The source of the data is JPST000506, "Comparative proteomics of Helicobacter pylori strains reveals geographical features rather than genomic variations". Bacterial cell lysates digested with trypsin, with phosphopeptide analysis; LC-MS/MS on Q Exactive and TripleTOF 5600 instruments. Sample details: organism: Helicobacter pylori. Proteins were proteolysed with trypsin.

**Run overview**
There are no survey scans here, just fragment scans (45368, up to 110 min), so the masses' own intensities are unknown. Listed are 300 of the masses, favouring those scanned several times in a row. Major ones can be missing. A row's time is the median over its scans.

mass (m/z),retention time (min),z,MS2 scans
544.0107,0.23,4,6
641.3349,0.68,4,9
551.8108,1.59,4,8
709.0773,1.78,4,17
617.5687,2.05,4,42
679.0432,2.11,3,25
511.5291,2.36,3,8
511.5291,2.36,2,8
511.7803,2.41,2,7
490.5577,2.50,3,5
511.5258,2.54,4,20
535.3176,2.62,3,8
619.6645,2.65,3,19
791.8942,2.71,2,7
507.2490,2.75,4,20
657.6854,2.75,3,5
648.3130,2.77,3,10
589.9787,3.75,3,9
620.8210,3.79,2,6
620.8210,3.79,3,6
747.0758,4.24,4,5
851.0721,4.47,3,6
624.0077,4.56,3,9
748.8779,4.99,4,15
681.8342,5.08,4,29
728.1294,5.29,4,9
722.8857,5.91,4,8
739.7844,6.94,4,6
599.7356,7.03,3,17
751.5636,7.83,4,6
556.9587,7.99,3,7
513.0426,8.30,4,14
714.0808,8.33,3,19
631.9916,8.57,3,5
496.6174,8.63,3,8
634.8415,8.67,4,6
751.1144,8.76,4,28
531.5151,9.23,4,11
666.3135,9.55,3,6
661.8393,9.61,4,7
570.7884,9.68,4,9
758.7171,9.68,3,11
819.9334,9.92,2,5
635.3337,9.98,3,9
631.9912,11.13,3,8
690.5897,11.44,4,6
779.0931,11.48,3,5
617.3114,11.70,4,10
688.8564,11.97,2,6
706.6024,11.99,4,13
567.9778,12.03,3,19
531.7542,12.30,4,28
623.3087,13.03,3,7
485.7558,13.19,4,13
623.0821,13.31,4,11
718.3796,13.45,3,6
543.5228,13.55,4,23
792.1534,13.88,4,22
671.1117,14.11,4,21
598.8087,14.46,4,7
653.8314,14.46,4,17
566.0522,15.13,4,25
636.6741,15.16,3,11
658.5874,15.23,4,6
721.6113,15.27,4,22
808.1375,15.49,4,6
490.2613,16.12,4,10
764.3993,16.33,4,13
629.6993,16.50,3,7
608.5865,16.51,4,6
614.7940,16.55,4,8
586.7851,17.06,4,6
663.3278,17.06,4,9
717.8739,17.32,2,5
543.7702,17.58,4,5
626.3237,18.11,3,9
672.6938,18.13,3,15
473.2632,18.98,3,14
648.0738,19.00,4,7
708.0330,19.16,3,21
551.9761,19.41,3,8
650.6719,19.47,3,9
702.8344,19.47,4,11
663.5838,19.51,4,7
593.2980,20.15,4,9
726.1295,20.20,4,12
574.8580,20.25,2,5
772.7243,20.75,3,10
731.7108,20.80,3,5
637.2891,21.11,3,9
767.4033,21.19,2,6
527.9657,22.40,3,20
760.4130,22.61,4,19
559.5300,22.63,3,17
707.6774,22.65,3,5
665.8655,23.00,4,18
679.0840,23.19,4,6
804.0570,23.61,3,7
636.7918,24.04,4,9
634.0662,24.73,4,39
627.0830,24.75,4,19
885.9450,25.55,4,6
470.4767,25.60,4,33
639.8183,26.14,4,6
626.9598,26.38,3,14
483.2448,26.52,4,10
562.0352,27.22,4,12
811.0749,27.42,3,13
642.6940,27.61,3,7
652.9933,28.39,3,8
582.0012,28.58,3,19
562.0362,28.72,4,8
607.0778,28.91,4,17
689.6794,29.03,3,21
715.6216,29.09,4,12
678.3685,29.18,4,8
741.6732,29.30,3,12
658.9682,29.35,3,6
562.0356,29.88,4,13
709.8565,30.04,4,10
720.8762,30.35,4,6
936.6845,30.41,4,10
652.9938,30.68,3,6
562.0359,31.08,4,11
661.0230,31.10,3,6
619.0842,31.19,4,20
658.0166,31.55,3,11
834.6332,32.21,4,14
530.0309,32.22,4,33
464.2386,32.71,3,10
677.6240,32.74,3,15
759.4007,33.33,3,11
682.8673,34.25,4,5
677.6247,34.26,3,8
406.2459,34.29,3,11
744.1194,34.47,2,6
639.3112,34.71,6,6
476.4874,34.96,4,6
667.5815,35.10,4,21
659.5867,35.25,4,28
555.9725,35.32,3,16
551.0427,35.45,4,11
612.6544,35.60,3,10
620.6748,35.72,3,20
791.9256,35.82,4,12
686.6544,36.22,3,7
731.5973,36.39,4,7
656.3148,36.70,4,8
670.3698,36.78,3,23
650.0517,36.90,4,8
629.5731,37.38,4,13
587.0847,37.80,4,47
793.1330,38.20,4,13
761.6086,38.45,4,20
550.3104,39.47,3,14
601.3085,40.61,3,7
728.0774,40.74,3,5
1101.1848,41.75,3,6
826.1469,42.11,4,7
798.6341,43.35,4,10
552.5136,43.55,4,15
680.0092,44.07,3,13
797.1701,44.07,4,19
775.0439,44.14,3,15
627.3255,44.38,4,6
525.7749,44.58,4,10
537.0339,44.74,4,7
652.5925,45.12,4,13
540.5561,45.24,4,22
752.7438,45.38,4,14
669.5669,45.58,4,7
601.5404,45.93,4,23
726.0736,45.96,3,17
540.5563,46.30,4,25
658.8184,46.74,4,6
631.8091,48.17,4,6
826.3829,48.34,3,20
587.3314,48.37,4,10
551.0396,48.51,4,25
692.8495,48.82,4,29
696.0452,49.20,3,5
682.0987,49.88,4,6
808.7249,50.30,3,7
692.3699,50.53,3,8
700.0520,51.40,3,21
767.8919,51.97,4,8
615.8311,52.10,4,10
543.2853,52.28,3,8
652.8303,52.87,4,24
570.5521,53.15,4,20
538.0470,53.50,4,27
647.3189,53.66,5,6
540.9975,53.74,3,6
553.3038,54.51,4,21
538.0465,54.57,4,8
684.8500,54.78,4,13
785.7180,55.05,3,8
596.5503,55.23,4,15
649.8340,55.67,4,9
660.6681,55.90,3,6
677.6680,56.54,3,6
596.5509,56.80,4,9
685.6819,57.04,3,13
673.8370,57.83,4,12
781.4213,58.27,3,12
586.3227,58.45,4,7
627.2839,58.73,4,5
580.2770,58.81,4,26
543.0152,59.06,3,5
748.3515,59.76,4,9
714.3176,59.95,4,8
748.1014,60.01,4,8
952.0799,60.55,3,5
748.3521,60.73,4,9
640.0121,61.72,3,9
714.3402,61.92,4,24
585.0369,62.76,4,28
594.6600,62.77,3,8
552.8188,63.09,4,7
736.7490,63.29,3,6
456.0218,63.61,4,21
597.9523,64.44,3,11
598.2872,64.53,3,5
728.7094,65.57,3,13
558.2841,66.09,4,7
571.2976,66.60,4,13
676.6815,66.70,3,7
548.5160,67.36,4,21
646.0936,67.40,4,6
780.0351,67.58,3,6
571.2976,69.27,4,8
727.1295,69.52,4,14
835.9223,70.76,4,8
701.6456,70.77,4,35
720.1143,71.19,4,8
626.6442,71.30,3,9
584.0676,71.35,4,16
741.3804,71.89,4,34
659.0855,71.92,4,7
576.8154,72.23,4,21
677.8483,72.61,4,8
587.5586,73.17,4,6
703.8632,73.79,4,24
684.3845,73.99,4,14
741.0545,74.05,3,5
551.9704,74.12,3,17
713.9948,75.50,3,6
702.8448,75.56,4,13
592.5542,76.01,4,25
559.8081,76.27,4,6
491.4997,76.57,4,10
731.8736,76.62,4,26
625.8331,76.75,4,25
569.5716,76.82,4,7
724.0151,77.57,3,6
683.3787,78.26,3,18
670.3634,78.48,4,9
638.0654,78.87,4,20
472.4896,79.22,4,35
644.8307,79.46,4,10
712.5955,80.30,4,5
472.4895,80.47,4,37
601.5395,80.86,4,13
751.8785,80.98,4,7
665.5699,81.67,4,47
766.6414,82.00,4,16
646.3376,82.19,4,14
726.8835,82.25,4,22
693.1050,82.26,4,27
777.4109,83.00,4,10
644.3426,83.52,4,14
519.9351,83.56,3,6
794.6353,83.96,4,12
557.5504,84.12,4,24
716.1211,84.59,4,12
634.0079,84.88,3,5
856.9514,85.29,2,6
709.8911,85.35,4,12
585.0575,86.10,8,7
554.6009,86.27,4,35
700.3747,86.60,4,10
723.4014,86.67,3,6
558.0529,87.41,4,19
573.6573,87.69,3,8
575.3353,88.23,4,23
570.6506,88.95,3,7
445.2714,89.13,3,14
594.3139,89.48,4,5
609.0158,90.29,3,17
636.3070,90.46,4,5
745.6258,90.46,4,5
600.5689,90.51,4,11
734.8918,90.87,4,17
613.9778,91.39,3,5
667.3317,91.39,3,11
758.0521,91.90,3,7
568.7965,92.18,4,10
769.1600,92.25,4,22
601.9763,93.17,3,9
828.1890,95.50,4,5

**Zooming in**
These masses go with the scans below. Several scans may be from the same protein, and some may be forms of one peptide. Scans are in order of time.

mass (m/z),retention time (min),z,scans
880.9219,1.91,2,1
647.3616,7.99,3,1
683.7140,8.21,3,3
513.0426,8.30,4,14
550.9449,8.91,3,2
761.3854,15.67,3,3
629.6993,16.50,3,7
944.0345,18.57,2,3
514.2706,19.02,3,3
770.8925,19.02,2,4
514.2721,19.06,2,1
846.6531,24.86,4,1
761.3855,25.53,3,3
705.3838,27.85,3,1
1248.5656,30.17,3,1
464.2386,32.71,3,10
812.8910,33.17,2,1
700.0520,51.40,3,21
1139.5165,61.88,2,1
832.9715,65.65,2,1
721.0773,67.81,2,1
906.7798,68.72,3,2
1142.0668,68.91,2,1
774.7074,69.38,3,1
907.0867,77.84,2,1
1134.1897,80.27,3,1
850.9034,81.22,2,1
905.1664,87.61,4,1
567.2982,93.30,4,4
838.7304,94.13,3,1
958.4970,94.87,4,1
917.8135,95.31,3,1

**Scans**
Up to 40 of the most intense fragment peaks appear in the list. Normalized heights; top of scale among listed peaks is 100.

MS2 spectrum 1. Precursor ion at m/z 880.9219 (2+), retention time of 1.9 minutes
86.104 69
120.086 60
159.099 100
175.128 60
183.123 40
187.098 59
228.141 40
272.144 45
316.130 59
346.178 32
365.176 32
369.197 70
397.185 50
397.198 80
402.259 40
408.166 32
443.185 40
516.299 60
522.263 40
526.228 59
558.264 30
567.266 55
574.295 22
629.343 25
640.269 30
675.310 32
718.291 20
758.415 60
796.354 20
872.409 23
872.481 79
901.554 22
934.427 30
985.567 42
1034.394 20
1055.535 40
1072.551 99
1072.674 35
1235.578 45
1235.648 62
Ion assignments: 402.259 -> y3 +LNR, 516.299 -> y4 +N, 758.415 -> y6 +LE, 872.481 -> y7 +N, 985.567 -> y8 +L, 1072.551 -> y9 +S, 1235.648 -> y10 +Y, 397.185 -> b3 +(pyro)-QVW, 526.228 -> b4 +E, 272.144 -> y2-17, 1055.535 -> y9-17, 369.197 -> a3, 872.409 -> precursor-17^2
Assignment: (pyro)-QVWEYSLNLENLNR
ID confidence: 99%
Could also be: none found
From: DNA polymerase III subunit alpha (dnaE, Q9ZJF9)

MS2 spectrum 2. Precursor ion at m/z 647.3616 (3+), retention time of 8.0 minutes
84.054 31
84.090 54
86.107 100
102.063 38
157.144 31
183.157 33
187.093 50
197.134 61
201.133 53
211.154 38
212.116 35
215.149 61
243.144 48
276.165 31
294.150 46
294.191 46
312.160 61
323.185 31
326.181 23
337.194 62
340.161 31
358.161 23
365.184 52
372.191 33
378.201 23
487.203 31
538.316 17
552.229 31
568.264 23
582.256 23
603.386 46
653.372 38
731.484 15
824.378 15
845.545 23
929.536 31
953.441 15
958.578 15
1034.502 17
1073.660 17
Ion assignments: 294.191 -> y2 +FK, 197.134 -> y3^2 +V, 603.386 -> y5 +PL, 731.484 -> y6 +K, 845.545 -> y7 +N, 958.578 -> y8 +I, 1073.660 -> y9 +D, 312.160 -> b3 +(pyro)-QLS, 294.150 -> b3-18, 365.184 -> b4-18
Assignment: (pyro)-QLSALEELDINKPLVFK
ID confidence: 99%
Could also be: none found
From: a variant or close relative of DNA polymerase III subunit alpha (dnaE, Q9ZJF9)

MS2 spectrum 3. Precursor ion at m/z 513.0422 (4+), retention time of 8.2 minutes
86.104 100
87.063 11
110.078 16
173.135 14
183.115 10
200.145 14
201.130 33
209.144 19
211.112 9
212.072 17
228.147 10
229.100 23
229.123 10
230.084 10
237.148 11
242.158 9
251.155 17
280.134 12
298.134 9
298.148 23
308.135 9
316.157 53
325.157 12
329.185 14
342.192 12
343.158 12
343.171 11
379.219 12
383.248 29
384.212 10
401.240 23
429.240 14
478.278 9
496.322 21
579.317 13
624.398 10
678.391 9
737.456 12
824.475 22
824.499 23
Ion assignments: 383.248 -> y3 +HVK, 496.322 -> y4 +L, 624.398 -> y5 +Q, 737.456 -> y6 +L, 824.499 -> y7 +S, 201.130 -> b2 +IS, 316.157 -> b3 +D, 429.240 -> b4 +I, 183.115 -> b2-18, 298.134 -> b3-18, 173.135 -> a2, 401.240 -> a4, 329.185 -> int. SLQ, 343.171 -> int. LND, 379.219 -> int. QLH, 478.278 -> int. QLHV
Assignment: ISDILNDINNISLQLHVK
ID confidence: 90%
Could also be: none found
From: a variant or close relative of Serine hydroxymethyltransferase (glyA, P56089)

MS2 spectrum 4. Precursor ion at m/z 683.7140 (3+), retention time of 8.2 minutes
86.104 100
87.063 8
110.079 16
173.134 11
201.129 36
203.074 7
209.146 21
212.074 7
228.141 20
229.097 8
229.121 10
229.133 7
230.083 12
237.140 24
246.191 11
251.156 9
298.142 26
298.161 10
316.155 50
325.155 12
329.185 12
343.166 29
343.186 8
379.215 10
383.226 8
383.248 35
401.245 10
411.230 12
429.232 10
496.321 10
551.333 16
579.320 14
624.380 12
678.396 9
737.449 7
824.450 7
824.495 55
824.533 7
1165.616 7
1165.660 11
Same neutral mass as scan 3, in a different charge state and at about the same time. Recurring here: scan 3's b2, b3, b4, y3, y4, y6 and y7.
Ion assignments: 246.191 -> y2 +VK, 383.248 -> y3 +H, 496.321 -> y4 +L, 624.380 -> y5 +Q, 737.449 -> y6 +L, 824.495 -> y7 +S, 1165.660 -> y10 +NNI, 201.129 -> b2 +IS, 316.155 -> b3 +D, 429.232 -> b4 +I, 298.142 -> b3-18, 411.230 -> b4-18, 173.134 -> a2, 229.097 -> int. NN, 229.121 -> int. DI, 329.185 -> int. SLQ, 343.166 -> int. LND
Assignment: ISDILNDINNISLQLHVK
ID confidence: 99%
Could also be: none found
From: a variant or close relative of Serine hydroxymethyltransferase (glyA, P56089)

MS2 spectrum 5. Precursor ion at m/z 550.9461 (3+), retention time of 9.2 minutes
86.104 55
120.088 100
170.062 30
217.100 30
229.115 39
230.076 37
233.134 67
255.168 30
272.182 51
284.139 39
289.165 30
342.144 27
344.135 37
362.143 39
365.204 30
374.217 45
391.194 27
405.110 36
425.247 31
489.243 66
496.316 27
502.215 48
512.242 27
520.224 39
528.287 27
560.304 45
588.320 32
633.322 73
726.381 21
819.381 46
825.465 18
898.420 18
Ion assignments: 391.194 -> y3 +DEK, 520.224 -> y4 +E, 633.322 -> y5 +I, 819.381 -> y6 +W, 374.217 -> b3 +M(ox)LI, 489.243 -> b4 +D, 588.320 -> b5 +V, 502.215 -> y4-18, 898.420 -> y7-18, 425.247 -> b4-64, 233.134 -> a2
Assignment: M(ox)LIDVFPWIEDEK
ID confidence: 99%
Could also be: none found
From: Chemotaxis protein CheV1 (cheV1, O24864)

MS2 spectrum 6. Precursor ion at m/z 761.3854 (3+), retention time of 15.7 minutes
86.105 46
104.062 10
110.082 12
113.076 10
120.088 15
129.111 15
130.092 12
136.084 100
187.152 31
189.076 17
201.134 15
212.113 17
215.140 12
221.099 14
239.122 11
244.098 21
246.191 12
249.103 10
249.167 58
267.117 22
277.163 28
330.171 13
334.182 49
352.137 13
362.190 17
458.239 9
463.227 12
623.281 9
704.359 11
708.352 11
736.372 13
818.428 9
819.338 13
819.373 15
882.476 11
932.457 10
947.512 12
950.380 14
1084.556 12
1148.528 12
Ion assignments: 246.191 -> y2 +VK, 882.476 -> y7, 277.163 -> b2 +LY, 334.182 -> b3 +G, 947.512 -> y8-64, 249.167 -> a2, 330.171 -> int. TLD, 352.137 -> int. YGM
Assignment: LYGMVTLDQIHEIM(ox)QTFVK
ID confidence: 60%
Could also be: something unlisted 40%
From: 3-dehydroquinate dehydratase (aroQ, A0A1A9H9H9), if the peptide is right

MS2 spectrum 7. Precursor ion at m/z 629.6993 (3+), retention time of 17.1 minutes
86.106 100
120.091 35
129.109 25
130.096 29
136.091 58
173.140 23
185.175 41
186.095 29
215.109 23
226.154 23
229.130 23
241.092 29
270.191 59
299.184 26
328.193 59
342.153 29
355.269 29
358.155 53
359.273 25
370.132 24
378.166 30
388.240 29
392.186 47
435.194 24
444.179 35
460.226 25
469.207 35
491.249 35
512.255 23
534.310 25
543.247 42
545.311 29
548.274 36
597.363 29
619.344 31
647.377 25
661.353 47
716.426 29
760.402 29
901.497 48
Ion assignments: 359.273 -> y3 +VIK, 716.426 -> y6 +EEV, 901.497 -> y8 +GQ, 270.191 -> b3 +IGV, 597.363 -> b6 +IVD, 760.402 -> b7 +Y
Assignment: IGVIVDYLIGQEEVVIK
ID confidence: 90%
Could also be: none found
From: Sensor histidine kinase CheAY (cheAY, O25153)

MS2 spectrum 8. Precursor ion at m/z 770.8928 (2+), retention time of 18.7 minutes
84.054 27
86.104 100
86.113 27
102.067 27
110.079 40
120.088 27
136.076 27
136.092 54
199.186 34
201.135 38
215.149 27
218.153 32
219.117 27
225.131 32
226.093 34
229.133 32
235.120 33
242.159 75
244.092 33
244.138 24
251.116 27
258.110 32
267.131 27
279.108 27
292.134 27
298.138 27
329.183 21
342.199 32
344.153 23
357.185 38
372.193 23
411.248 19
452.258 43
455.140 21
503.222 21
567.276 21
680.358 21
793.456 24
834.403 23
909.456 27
Ion assignments: 218.153 -> y2 +AK, 452.258 -> y4 +SF, 567.276 -> y5 +D, 680.358 -> y6 +L, 793.456 -> y7 +L, 242.159 -> b2 +LQ, 357.185 -> b3 +D, 225.131 -> b2-17, 503.222 -> b4-17, 329.183 -> a3, 136.076 -> immonium Y
Assignment: LQDYIDLLDSFAK
ID confidence: 99%
Could also be: none found
From: a variant or close relative of Flagellar hook-associated protein 1 (hap1, Q9AM03)

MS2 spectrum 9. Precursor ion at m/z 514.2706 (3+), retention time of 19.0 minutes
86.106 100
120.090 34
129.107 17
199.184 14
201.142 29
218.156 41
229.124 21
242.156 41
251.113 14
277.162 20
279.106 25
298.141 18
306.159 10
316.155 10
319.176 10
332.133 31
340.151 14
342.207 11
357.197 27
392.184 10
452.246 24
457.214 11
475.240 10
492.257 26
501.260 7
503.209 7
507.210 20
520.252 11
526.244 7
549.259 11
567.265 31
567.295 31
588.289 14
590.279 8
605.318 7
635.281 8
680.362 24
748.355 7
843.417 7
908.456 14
The same neutral mass as scan 8, at another charge and at about the same time. Recurring here: that scan's b2, y2, y4, y5 and y6.
Ion assignments: 218.156 -> y2 +AK, 452.246 -> y4 +SF, 567.265 -> y5 +D, 680.362 -> y6 +L, 908.456 -> y8 +DL, 242.156 -> b2 +LQ, 520.252 -> b4 +DY, 748.355 -> b6 +ID, 549.259 -> y5-18, 340.151 -> b3-17, 503.209 -> b4-17, 843.417 -> b7-18, 298.141 -> int. LDS-18, 316.155 -> int. LDS, 342.207 -> int. IDL, 392.184 -> int. DYI, 507.210 -> int. DYID
Assignment: LQDYIDLLDSFAK
ID confidence: 99%
Could also be: none found
From: a variant or close relative of Flagellar hook-associated protein 1 (hap1, Q9AM03)

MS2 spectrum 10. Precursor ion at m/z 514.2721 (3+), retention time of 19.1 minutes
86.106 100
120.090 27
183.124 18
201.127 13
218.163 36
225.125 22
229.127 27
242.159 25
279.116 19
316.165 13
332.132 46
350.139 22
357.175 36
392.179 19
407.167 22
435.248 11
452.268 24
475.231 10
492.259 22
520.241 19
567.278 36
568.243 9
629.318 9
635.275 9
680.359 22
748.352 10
The same precursor as scan 9 and at about the same time. Shared peaks include scan 9's b4, b6, y5 and y6.
Ion assignments: 567.278 -> y5, 680.359 -> y6 +L, 357.175 -> b3 +LQD, 520.241 -> b4 +Y, 748.352 -> b6 +ID, 201.127 -> y2-17, 225.125 -> b2-17, 350.139 -> int. DSF, 392.179 -> int. DYI
Assignment: LQDYIDLLDSFAK
ID confidence: 99%
Could also be: none found
From: a variant or close relative of Flagellar hook-associated protein 1 (hap1, Q9AM03)

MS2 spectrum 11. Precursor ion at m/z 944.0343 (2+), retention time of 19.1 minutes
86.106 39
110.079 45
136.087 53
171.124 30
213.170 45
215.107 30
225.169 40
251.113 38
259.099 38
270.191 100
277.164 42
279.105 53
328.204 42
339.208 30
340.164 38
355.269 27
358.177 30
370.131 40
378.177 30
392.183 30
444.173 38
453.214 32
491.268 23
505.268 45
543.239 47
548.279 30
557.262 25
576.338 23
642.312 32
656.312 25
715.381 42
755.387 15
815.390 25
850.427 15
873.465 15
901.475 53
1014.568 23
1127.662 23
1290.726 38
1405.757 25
Ion assignments: 901.475 -> y8, 1014.568 -> y9 +I, 1127.662 -> y10 +L, 1290.726 -> y11 +Y, 1405.757 -> y12 +D, 270.191 -> b3 +IGV
Assignment: IGVIVDYLIGQEEVVIK
ID confidence: 90%
Could also be: none found
From: Sensor histidine kinase CheAY (cheAY, O25153)

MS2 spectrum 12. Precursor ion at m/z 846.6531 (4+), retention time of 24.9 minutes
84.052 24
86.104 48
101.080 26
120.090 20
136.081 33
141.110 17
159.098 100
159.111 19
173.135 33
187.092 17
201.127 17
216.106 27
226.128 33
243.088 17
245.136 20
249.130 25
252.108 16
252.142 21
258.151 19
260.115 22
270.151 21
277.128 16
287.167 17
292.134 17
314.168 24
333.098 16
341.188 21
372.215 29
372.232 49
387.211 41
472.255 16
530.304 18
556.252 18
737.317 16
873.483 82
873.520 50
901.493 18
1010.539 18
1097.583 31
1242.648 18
Ion assignments: 530.304 -> y5, 873.483 -> y8 +PFV, 1010.539 -> y9 +H, 1097.583 -> y10 +S, 260.115 -> b2 +MQ, 737.317 -> b6, 243.088 -> b2-17, 556.252 -> b5-18, 472.255 -> int. PFVQ
Assignment: MQVSQYLYENAQSIWGDC(cam)ISHPFVQGIGR
ID confidence: 55%
Could also be: MQVSQYLYQNAQSIWGDC(cam)ISHPFVQGIGR picked at isotope +1 5%; something unlisted 40%
From: a variant or close relative of Thiaminase II (tenA, A0A3N5D8P6), if the peptide is right

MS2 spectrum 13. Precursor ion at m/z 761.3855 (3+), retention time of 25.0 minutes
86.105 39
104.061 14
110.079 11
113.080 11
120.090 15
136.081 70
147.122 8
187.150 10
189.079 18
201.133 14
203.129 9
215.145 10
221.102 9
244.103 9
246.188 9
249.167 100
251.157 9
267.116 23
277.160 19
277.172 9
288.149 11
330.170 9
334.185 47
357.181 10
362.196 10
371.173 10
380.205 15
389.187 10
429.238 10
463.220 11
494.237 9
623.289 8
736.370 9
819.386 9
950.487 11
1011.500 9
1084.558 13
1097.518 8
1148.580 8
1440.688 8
Ion assignments: 246.188 -> y2 +VK, 1011.500 -> y8, 1148.580 -> y9 +H, 277.160 -> b2 +LY, 334.185 -> b3 +G, 249.167 -> a2, 330.170 -> int. TLD, 357.181 -> int. LDQ, 380.205 -> int. IHE, 389.187 -> int. IM(ox)Q, 429.238 -> int. VTLD, 136.081 -> immonium Y
Assignment: LYGMVTLDQIHEIM(ox)QTFVK
ID confidence: 90%
Could also be: none found
From: 3-dehydroquinate dehydratase (aroQ, A0A1A9H9H9)

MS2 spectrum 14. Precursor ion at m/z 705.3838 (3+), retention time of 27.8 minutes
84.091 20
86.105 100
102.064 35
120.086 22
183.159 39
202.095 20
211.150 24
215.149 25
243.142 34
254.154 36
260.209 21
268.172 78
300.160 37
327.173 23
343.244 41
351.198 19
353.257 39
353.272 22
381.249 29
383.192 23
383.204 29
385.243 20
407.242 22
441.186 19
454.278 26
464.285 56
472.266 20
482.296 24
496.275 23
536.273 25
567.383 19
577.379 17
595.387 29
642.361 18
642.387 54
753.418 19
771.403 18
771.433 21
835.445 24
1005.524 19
Ion assignments: 260.209 -> y2 +LK, 407.242 -> y3 +M(ox), 536.273 -> y4 +E, 835.445 -> y7 +EGL, 1005.524 -> y9 +GL, 211.150 -> b2 +PL, 268.172 -> b3 +G, 381.249 -> b4 +I, 482.296 -> b5 +T, 595.387 -> b6 +L, 642.387 -> y6-64, 771.433 -> y7-64, 464.285 -> b5-18, 577.379 -> b6-18, 353.257 -> a4, 567.383 -> a6, 300.160 -> int. GLE, 385.243 -> int. LGIT
Assignment: PLGITLLEASNGLEGLEM(ox)LK
ID confidence: 90%
Could also be: none found
From: a variant or close relative of Sensor histidine kinase CheAY (cheAY, O25153)

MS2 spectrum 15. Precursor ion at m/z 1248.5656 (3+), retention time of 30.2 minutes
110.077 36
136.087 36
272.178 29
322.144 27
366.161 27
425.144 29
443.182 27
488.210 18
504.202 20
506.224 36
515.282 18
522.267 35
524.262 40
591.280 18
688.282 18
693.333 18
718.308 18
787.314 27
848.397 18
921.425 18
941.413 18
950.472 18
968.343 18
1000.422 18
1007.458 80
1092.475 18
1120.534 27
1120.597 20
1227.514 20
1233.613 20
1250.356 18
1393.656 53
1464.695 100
Ion assignments: 272.178 -> y2 +PR, 522.267 -> y4 +SY, 950.472 -> y8, 1007.458 -> y9 +G, 1120.534 -> y10 +I, 1233.613 -> y11 +L, 1393.656 -> y12 +C(cam), 1464.695 -> y13 +A, 506.224 -> b5-18, 718.308 -> b13-18^2, 366.161 -> int. TTY
Assignment: ASTTYIATDEDREGEAIGYHVAC(cam)LIGGELESYPR
ID confidence: 60%
Could also be: something unlisted 40%
From: a variant or close relative of DNA topoisomerase 1 (topA, Q9ZMV7), if the peptide is right

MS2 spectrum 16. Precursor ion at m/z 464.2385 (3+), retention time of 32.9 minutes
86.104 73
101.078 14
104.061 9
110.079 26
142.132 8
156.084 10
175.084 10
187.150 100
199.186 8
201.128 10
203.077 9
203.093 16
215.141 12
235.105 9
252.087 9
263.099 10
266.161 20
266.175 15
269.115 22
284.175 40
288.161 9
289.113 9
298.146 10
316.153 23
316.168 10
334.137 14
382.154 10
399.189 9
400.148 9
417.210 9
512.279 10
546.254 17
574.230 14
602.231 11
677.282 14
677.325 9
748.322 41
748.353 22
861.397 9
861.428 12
Ion assignments: 284.175 -> y2 +HK, 546.254 -> y4 +MM, 677.282 -> y5 +M, 748.322 -> y6 +A, 861.428 -> y7 +I, 215.141 -> b2 +TL, 417.210 -> b4 +SD, 266.161 -> y2-18, 399.189 -> b4-18, 512.279 -> b5-18, 187.150 -> a2, 298.146 -> int. LSD-18, 316.153 -> int. LSD, 316.168 -> int. IAM, 400.148 -> int. MMH
Assignment: TLSDLIAMMMHK
ID confidence: 99%
Could also be: none found
From: Acetyl-coenzyme A carboxylase carboxyl transferase subunit beta (accD, A0AAE7TRG7)

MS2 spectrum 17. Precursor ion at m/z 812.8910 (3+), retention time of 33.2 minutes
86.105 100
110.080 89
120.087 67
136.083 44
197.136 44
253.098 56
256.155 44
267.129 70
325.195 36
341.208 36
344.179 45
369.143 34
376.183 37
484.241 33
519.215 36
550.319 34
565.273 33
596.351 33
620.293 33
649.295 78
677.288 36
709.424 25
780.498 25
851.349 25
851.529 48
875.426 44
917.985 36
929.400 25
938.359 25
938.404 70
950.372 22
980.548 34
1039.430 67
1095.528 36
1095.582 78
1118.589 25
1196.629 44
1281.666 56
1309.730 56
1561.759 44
Ion assignments: none
Assignment: unknown
Part of the spectrum fits: IRPQTIAAEDTLHDMGIFSITSSDSQAMGR (4+), giving 596.351 -> b5, 938.404 -> y9, 980.548 -> b9, 1095.582 -> b10, 1196.629 -> b11

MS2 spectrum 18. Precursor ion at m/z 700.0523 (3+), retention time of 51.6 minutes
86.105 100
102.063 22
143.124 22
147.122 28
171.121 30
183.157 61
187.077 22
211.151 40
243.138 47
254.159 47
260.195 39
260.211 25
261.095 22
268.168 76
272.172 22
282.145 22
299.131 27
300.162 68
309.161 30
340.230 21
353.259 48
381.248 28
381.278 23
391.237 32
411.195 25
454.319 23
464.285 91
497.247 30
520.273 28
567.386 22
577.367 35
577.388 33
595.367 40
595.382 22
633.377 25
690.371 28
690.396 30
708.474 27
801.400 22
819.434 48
Relative to scan 14, the neutral mass is about 15.99 Da lighter. Recurring here: scan 14's b2, b3, b4 and b6. Moved by the same mass: that scan's y3 to 391.237, y4 to 520.273, y7 to 819.434.
Ion assignments: 260.195 -> y2 +LK, 391.237 -> y3 +M, 520.273 -> y4 +E, 633.377 -> y5 +L, 690.396 -> y6 +G, 819.434 -> y7 +E, 211.151 -> b2 +PL, 268.168 -> b3 +G, 381.248 -> b4 +I, 595.382 -> b6 +TL, 708.474 -> b7 +L, 801.400 -> y7-18, 464.285 -> b5-18, 577.367 -> b6-18, 183.157 -> a2, 353.259 -> a4, 567.386 -> a6, 282.145 -> int. GLE-18, 300.162 -> int. GLE
Assignment: PLGITLLEASNGLEGLEMLK
ID confidence: 99%
Could also be: none found
From: a variant or close relative of Sensor histidine kinase CheAY (cheAY, O25153)

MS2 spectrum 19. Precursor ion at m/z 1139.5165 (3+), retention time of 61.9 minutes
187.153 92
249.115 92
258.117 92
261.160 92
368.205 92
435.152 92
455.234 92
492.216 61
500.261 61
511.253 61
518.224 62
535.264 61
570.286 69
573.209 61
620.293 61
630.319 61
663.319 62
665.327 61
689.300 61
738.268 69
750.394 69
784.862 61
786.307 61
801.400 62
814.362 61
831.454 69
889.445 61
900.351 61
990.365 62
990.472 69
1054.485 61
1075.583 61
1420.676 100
Ion assignments: 261.160 -> y2 +NK, 665.327 -> b5, 1054.485 -> b8 +LEM(ox), 663.319 -> b11^2 +IAS, 784.862 -> b13^2 +EN, 990.472 -> b16^2 +YTF, 831.454 -> y8-18, 1420.676 -> y14-17, 511.253 -> b4-17, 889.445 -> b7-18
Assignment: RQNEHLEM(ox)IASENYTFASVMEAMGSVLTNK
ID confidence: 60%
Could also be: something unlisted 40%
From: Serine hydroxymethyltransferase (glyA, P56089), if the peptide is right

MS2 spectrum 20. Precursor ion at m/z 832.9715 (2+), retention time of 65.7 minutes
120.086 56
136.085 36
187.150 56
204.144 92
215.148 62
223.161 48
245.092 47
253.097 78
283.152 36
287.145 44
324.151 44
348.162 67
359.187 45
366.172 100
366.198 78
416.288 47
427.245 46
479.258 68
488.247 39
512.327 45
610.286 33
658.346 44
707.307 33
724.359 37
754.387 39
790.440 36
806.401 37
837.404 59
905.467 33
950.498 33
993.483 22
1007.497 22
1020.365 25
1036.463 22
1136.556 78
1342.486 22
Ion assignments: 416.288 -> y4, 366.172 -> b3 +LDH, 479.258 -> b4 +L, 610.286 -> b5 +M, 724.359 -> b6 +N, 837.404 -> b7 +L, 950.498 -> b8 +I, 1007.497 -> b9 +G, 1136.556 -> b10 +E, 512.327 -> y5-17, 348.162 -> b3-18, 707.307 -> b6-17
Assignment: LDHLMNLIGELVLGK
ID confidence: 99%
Could also be: none found
From: Sensor histidine kinase CheAY (cheAY, O25153)

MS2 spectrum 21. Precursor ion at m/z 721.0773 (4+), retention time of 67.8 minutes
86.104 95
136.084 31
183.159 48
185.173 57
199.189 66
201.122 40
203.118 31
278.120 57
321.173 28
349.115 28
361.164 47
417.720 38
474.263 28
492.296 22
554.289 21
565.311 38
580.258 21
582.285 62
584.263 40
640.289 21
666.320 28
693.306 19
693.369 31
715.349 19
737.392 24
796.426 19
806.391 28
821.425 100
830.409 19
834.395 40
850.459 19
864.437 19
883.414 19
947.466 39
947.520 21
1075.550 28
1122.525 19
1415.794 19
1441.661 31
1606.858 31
Ion assignments: none
Assignment: unknown

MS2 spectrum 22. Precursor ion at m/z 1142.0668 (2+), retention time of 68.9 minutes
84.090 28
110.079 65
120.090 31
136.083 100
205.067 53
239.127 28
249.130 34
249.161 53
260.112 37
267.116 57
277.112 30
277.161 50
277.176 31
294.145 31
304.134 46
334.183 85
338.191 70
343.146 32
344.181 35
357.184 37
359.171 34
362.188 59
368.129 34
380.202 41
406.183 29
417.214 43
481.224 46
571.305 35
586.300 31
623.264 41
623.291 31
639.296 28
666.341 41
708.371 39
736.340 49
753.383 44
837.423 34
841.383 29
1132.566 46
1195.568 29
Ion assignments: 753.383 -> y6, 1132.566 -> y9 +HEI, 277.161 -> b2 +LY, 334.183 -> b3 +G, 481.224 -> b4 +M(ox), 249.161 -> a2, 304.134 -> int. GM(ox)V, 357.184 -> int. LDQ, 362.188 -> int. IHE-18, 368.129 -> int. YGM(ox), 380.202 -> int. IHE
Assignment: LYGM(ox)VTLDQIHEIMQTFVK picked at isotope +1
ID confidence: 25%
Could also be: LYGM(ox)VTLDQ(deam)IHEIMQTFVK 15%; something unlisted 60%
From: 3-dehydroquinate dehydratase (aroQ, A0A1A9H9H9), if the peptide is right

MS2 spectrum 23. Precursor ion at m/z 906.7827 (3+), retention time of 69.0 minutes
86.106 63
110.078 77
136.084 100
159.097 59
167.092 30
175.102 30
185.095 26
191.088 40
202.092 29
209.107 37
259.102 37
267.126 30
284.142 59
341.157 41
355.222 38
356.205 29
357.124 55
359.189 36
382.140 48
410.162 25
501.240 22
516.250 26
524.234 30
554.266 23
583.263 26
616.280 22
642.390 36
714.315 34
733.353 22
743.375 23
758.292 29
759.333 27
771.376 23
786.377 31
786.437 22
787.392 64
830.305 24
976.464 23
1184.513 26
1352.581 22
Ion assignments: none
Assignment: unidentified

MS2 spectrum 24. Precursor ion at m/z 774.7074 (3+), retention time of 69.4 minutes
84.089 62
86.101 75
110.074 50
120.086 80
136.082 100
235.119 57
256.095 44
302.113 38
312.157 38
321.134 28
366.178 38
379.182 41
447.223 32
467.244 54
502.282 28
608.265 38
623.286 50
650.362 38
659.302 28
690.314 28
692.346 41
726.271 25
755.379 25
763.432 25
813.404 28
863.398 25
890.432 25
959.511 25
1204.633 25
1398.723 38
Ion assignments: none
Assignment: unknown

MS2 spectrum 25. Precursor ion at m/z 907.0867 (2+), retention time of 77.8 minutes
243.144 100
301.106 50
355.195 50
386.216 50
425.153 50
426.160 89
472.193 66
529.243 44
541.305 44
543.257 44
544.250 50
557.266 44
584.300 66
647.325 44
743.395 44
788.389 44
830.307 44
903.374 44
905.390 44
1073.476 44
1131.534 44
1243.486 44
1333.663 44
Ion assignments: none
Assignment: no reliable match

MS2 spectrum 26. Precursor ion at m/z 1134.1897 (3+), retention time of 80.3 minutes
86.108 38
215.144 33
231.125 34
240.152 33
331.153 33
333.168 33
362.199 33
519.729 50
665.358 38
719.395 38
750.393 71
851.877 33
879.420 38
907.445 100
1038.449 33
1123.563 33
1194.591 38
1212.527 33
Ion assignments: 362.199 -> y3 +TNK, 333.168 -> b5^2, 907.445 -> b7 +LE, 1038.449 -> b8 +M, 519.729 -> b8^2, 879.420 -> a7
Assignment: RQNEHLEMIASENYTFASVMEAMGSVLTNK
ID confidence: 60%
Could also be: something unlisted 40%
From: Serine hydroxymethyltransferase (glyA, P56089), if the peptide is right

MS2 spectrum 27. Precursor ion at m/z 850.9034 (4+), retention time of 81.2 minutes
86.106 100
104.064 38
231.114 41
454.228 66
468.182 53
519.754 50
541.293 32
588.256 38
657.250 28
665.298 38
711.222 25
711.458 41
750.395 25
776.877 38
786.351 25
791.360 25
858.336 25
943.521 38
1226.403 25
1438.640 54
Ion assignments: 665.298 -> b5, 454.228 -> b7^2 +LE, 519.754 -> b8^2 +M, 1438.640 -> b12, 776.877 -> b13^2 +N
Assignment: RQNEHLEMIASENYTFASVMEAMGSVLTNK
ID confidence: 60%
Could also be: something unlisted 40%
From: Serine hydroxymethyltransferase (glyA, P56089), if the peptide is right

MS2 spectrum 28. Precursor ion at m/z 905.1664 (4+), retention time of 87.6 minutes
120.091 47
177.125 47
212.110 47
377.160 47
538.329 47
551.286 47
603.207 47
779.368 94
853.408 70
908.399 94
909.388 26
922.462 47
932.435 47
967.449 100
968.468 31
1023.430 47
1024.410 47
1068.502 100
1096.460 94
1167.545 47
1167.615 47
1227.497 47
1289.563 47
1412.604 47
Ion assignments: 779.368 -> y6, 908.399 -> y7 +E, 1023.430 -> y8 +D, 1227.497 -> y10 +GF, 853.408 -> b7, 967.449 -> b8 +N, 909.388 -> y7 iso1, 968.468 -> b8 iso1
Assignment: RVFYTGENEVPNFNLFDYAIGFDELDFNDR picked at isotope +1
ID confidence: 35%
Could also be: RVFYTGENEVPN(deam)FNLFDYAIGFDELDFNDR 10%; RVFYTGENEVPNFN(deam)LFDYAIGFDELDFNDR 10%; something unlisted 45%
From: Alpha-(1,3)-fucosyltransferase (fucTa, Q9L8S4), if the peptide is right

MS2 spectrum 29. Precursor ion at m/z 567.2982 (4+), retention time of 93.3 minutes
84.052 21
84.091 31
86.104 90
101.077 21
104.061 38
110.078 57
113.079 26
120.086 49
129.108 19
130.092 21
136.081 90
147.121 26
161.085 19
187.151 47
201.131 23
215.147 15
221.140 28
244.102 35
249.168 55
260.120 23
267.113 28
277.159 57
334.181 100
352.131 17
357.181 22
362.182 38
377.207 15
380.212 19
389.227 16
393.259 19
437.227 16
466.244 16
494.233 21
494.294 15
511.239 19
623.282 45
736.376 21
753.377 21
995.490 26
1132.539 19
Ion assignments: 393.259 -> y3 +FVK, 494.294 -> y4 +T, 753.377 -> y6 +MQ, 377.207 -> y6^2, 995.490 -> y8 +EI, 1132.539 -> y9 +H, 277.159 -> b2 +LY, 334.181 -> b3 +G, 736.376 -> y6-17, 249.168 -> a2, 352.131 -> int. YGM, 357.181 -> int. LDQ, 494.233 -> int. DQIH, 511.239 -> int. HEIM
Assignment: LYGMVTLDQIHEIMQTFVK
ID confidence: 90%
Could also be: none found
From: 3-dehydroquinate dehydratase (aroQ, A0A1A9H9H9)

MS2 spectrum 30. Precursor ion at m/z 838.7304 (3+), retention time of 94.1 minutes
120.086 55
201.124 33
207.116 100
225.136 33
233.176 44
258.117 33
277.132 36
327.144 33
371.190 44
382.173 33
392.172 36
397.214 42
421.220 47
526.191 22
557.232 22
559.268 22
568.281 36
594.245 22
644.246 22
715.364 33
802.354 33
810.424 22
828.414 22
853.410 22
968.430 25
Ion assignments: 568.281 -> y4, 828.414 -> y6 +IF, 382.173 -> b3 +AYF, 853.410 -> b7, 968.430 -> b8 +D, 421.220 -> y3-18, 810.424 -> y6-18, 207.116 -> a2, 371.190 -> int. LEQ
Assignment: AYFLEQTDSEIFELIFEEYK
ID confidence: 90%
Could also be: none found
From: Serine hydroxymethyltransferase (glyA, P56089)

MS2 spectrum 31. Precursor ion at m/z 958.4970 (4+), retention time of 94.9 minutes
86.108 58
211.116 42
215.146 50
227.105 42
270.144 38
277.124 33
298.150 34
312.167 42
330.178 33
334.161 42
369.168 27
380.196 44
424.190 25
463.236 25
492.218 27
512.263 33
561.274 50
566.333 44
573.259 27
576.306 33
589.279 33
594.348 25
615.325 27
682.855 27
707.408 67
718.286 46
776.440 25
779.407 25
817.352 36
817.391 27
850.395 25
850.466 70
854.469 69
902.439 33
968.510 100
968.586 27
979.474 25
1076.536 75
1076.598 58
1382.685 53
Ion assignments: 779.407 -> y7, 850.466 -> y8 +A, 979.474 -> y9 +E, 1076.536 -> y10 +P, 215.146 -> b2 +TL, 594.348 -> b5 +LEH, 707.408 -> b6 +L, 854.469 -> b7 +F, 968.510 -> b8 +N, 1382.685 -> b12, 576.306 -> b5-18, 682.855 -> b12-18^2, 566.333 -> a5, 512.263 -> int. HLFN
Assignment: TLLEHLFNPTTDVSSIGLIITDLEMPEASGFEVIK picked at isotope +1
ID confidence: 90%
Could also be: none found
From: a variant or close relative of Chemotaxis protein CheV1 (cheV1, O24864)

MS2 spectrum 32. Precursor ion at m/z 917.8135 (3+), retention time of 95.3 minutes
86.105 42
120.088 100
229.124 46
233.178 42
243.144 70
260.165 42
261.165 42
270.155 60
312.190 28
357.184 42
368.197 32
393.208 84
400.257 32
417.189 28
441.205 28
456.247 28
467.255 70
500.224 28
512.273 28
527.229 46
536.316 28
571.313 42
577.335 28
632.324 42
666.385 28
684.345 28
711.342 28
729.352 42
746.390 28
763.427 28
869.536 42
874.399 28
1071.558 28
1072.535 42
Ion assignments: 393.208 -> y3 +VM(ox)K, 577.335 -> y5 +LA, 467.255 -> y8^2 +DLQ, 261.165 -> b2 +FL, 632.324 -> b5 +EEL, 746.390 -> b6 +N, 874.399 -> b7 +Q, 1072.535 -> b9 +VV, 400.257 -> y4-64, 243.144 -> b2-18, 729.352 -> b6-17, 417.189 -> int. VTTD
Assignment: FLEELNQVVSSISAVTTDLQLAVM(ox)K
ID confidence: 90%
Could also be: none found
From: Sensor histidine kinase CheAY (cheAY, O25153)

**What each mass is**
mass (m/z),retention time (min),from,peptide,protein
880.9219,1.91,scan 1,(pyro)-QVWEYSLNLENLNR,dnaE
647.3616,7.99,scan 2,(pyro)-QLSALEELDINKPLVFK,a variant or close relative of dnaE
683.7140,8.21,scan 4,ISDILNDINNISLQLHVK,a variant or close relative of glyA
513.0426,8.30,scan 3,ISDILNDINNISLQLHVK,a variant or close relative of glyA
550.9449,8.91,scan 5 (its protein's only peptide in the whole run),M(ox)LIDVFPWIEDEK,cheV1 (rests on one peptide)
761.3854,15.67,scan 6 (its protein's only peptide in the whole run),LYGMVTLDQIHEIM(ox)QTFVK (uncertain),"aroQ, if the peptide is right (rests on one peptide)"
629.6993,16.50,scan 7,IGVIVDYLIGQEEVVIK,cheAY
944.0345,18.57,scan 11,IGVIVDYLIGQEEVVIK,cheAY
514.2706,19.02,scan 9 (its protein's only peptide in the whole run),LQDYIDLLDSFAK,a variant or close relative of hap1 (rests on one peptide)
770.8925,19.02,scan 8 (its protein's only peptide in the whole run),LQDYIDLLDSFAK,a variant or close relative of hap1 (rests on one peptide)
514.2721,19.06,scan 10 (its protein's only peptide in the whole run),LQDYIDLLDSFAK,a variant or close relative of hap1 (rests on one peptide)
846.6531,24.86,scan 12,MQVSQYLYENAQSIWGDC(cam)ISHPFVQGIGR (uncertain),"a variant or close relative of tenA, if the peptide is right"
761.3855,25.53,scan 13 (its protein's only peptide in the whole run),LYGMVTLDQIHEIM(ox)QTFVK,aroQ (rests on one peptide)
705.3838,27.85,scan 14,PLGITLLEASNGLEGLEM(ox)LK,a variant or close relative of cheAY
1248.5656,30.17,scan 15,ASTTYIATDEDREGEAIGYHVAC(cam)LIGGELESYPR (uncertain),"a variant or close relative of topA, if the peptide is right"
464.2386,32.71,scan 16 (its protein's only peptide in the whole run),TLSDLIAMMMHK,accD (rests on one peptide)
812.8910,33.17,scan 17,unassigned,-
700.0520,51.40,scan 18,PLGITLLEASNGLEGLEMLK,a variant or close relative of cheAY
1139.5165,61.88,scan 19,RQNEHLEM(ox)IASENYTFASVMEAMGSVLTNK (uncertain),"glyA, if the peptide is right"
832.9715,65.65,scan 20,LDHLMNLIGELVLGK,cheAY
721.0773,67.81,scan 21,unassigned,-
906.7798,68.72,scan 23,unassigned,-
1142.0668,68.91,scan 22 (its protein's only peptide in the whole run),LYGM(ox)VTLDQIHEIMQTFVK picked at isotope +1 (only a guess),"aroQ, if the peptide is right (rests on one peptide)"
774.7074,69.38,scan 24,unassigned,-
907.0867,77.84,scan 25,unassigned,-
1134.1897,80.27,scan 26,RQNEHLEMIASENYTFASVMEAMGSVLTNK (uncertain),"glyA, if the peptide is right"
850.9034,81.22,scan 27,RQNEHLEMIASENYTFASVMEAMGSVLTNK (uncertain),"glyA, if the peptide is right"
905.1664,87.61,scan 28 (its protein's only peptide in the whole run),RVFYTGENEVPNFNLFDYAIGFDELDFNDR picked at isotope +1 (only a guess),"fucTa, if the peptide is right (rests on one peptide)"
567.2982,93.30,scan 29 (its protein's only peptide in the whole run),LYGMVTLDQIHEIMQTFVK,aroQ (rests on one peptide)
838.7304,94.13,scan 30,AYFLEQTDSEIFELIFEEYK,glyA
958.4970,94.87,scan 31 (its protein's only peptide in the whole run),TLLEHLFNPTTDVSSIGLIITDLEMPEASGFEVIK picked at isotope +1,a variant or close relative of cheV1 (rests on one peptide)
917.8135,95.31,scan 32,FLEELNQVVSSISAVTTDLQLAVM(ox)K,cheAY

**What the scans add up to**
- Scans 1 and 2: 2 peptides of DNA polymerase III subunit alpha (dnaE, Q9ZJF9) or of its close relatives.
- Scans 3, 4 and 30: 2 peptides of Serine hydroxymethyltransferase (glyA, P56089) or of its close relatives. Scans 19, 26 and 27 may belong here too.
- Scans 5 and 31: 2 peptides of Chemotaxis protein CheV1 (cheV1, O24864) or of its close relatives.
- Scans 7, 11, 14, 18, 20 and 32: 4 peptides of Sensor histidine kinase CheAY (cheAY, O25153) or of its close relatives.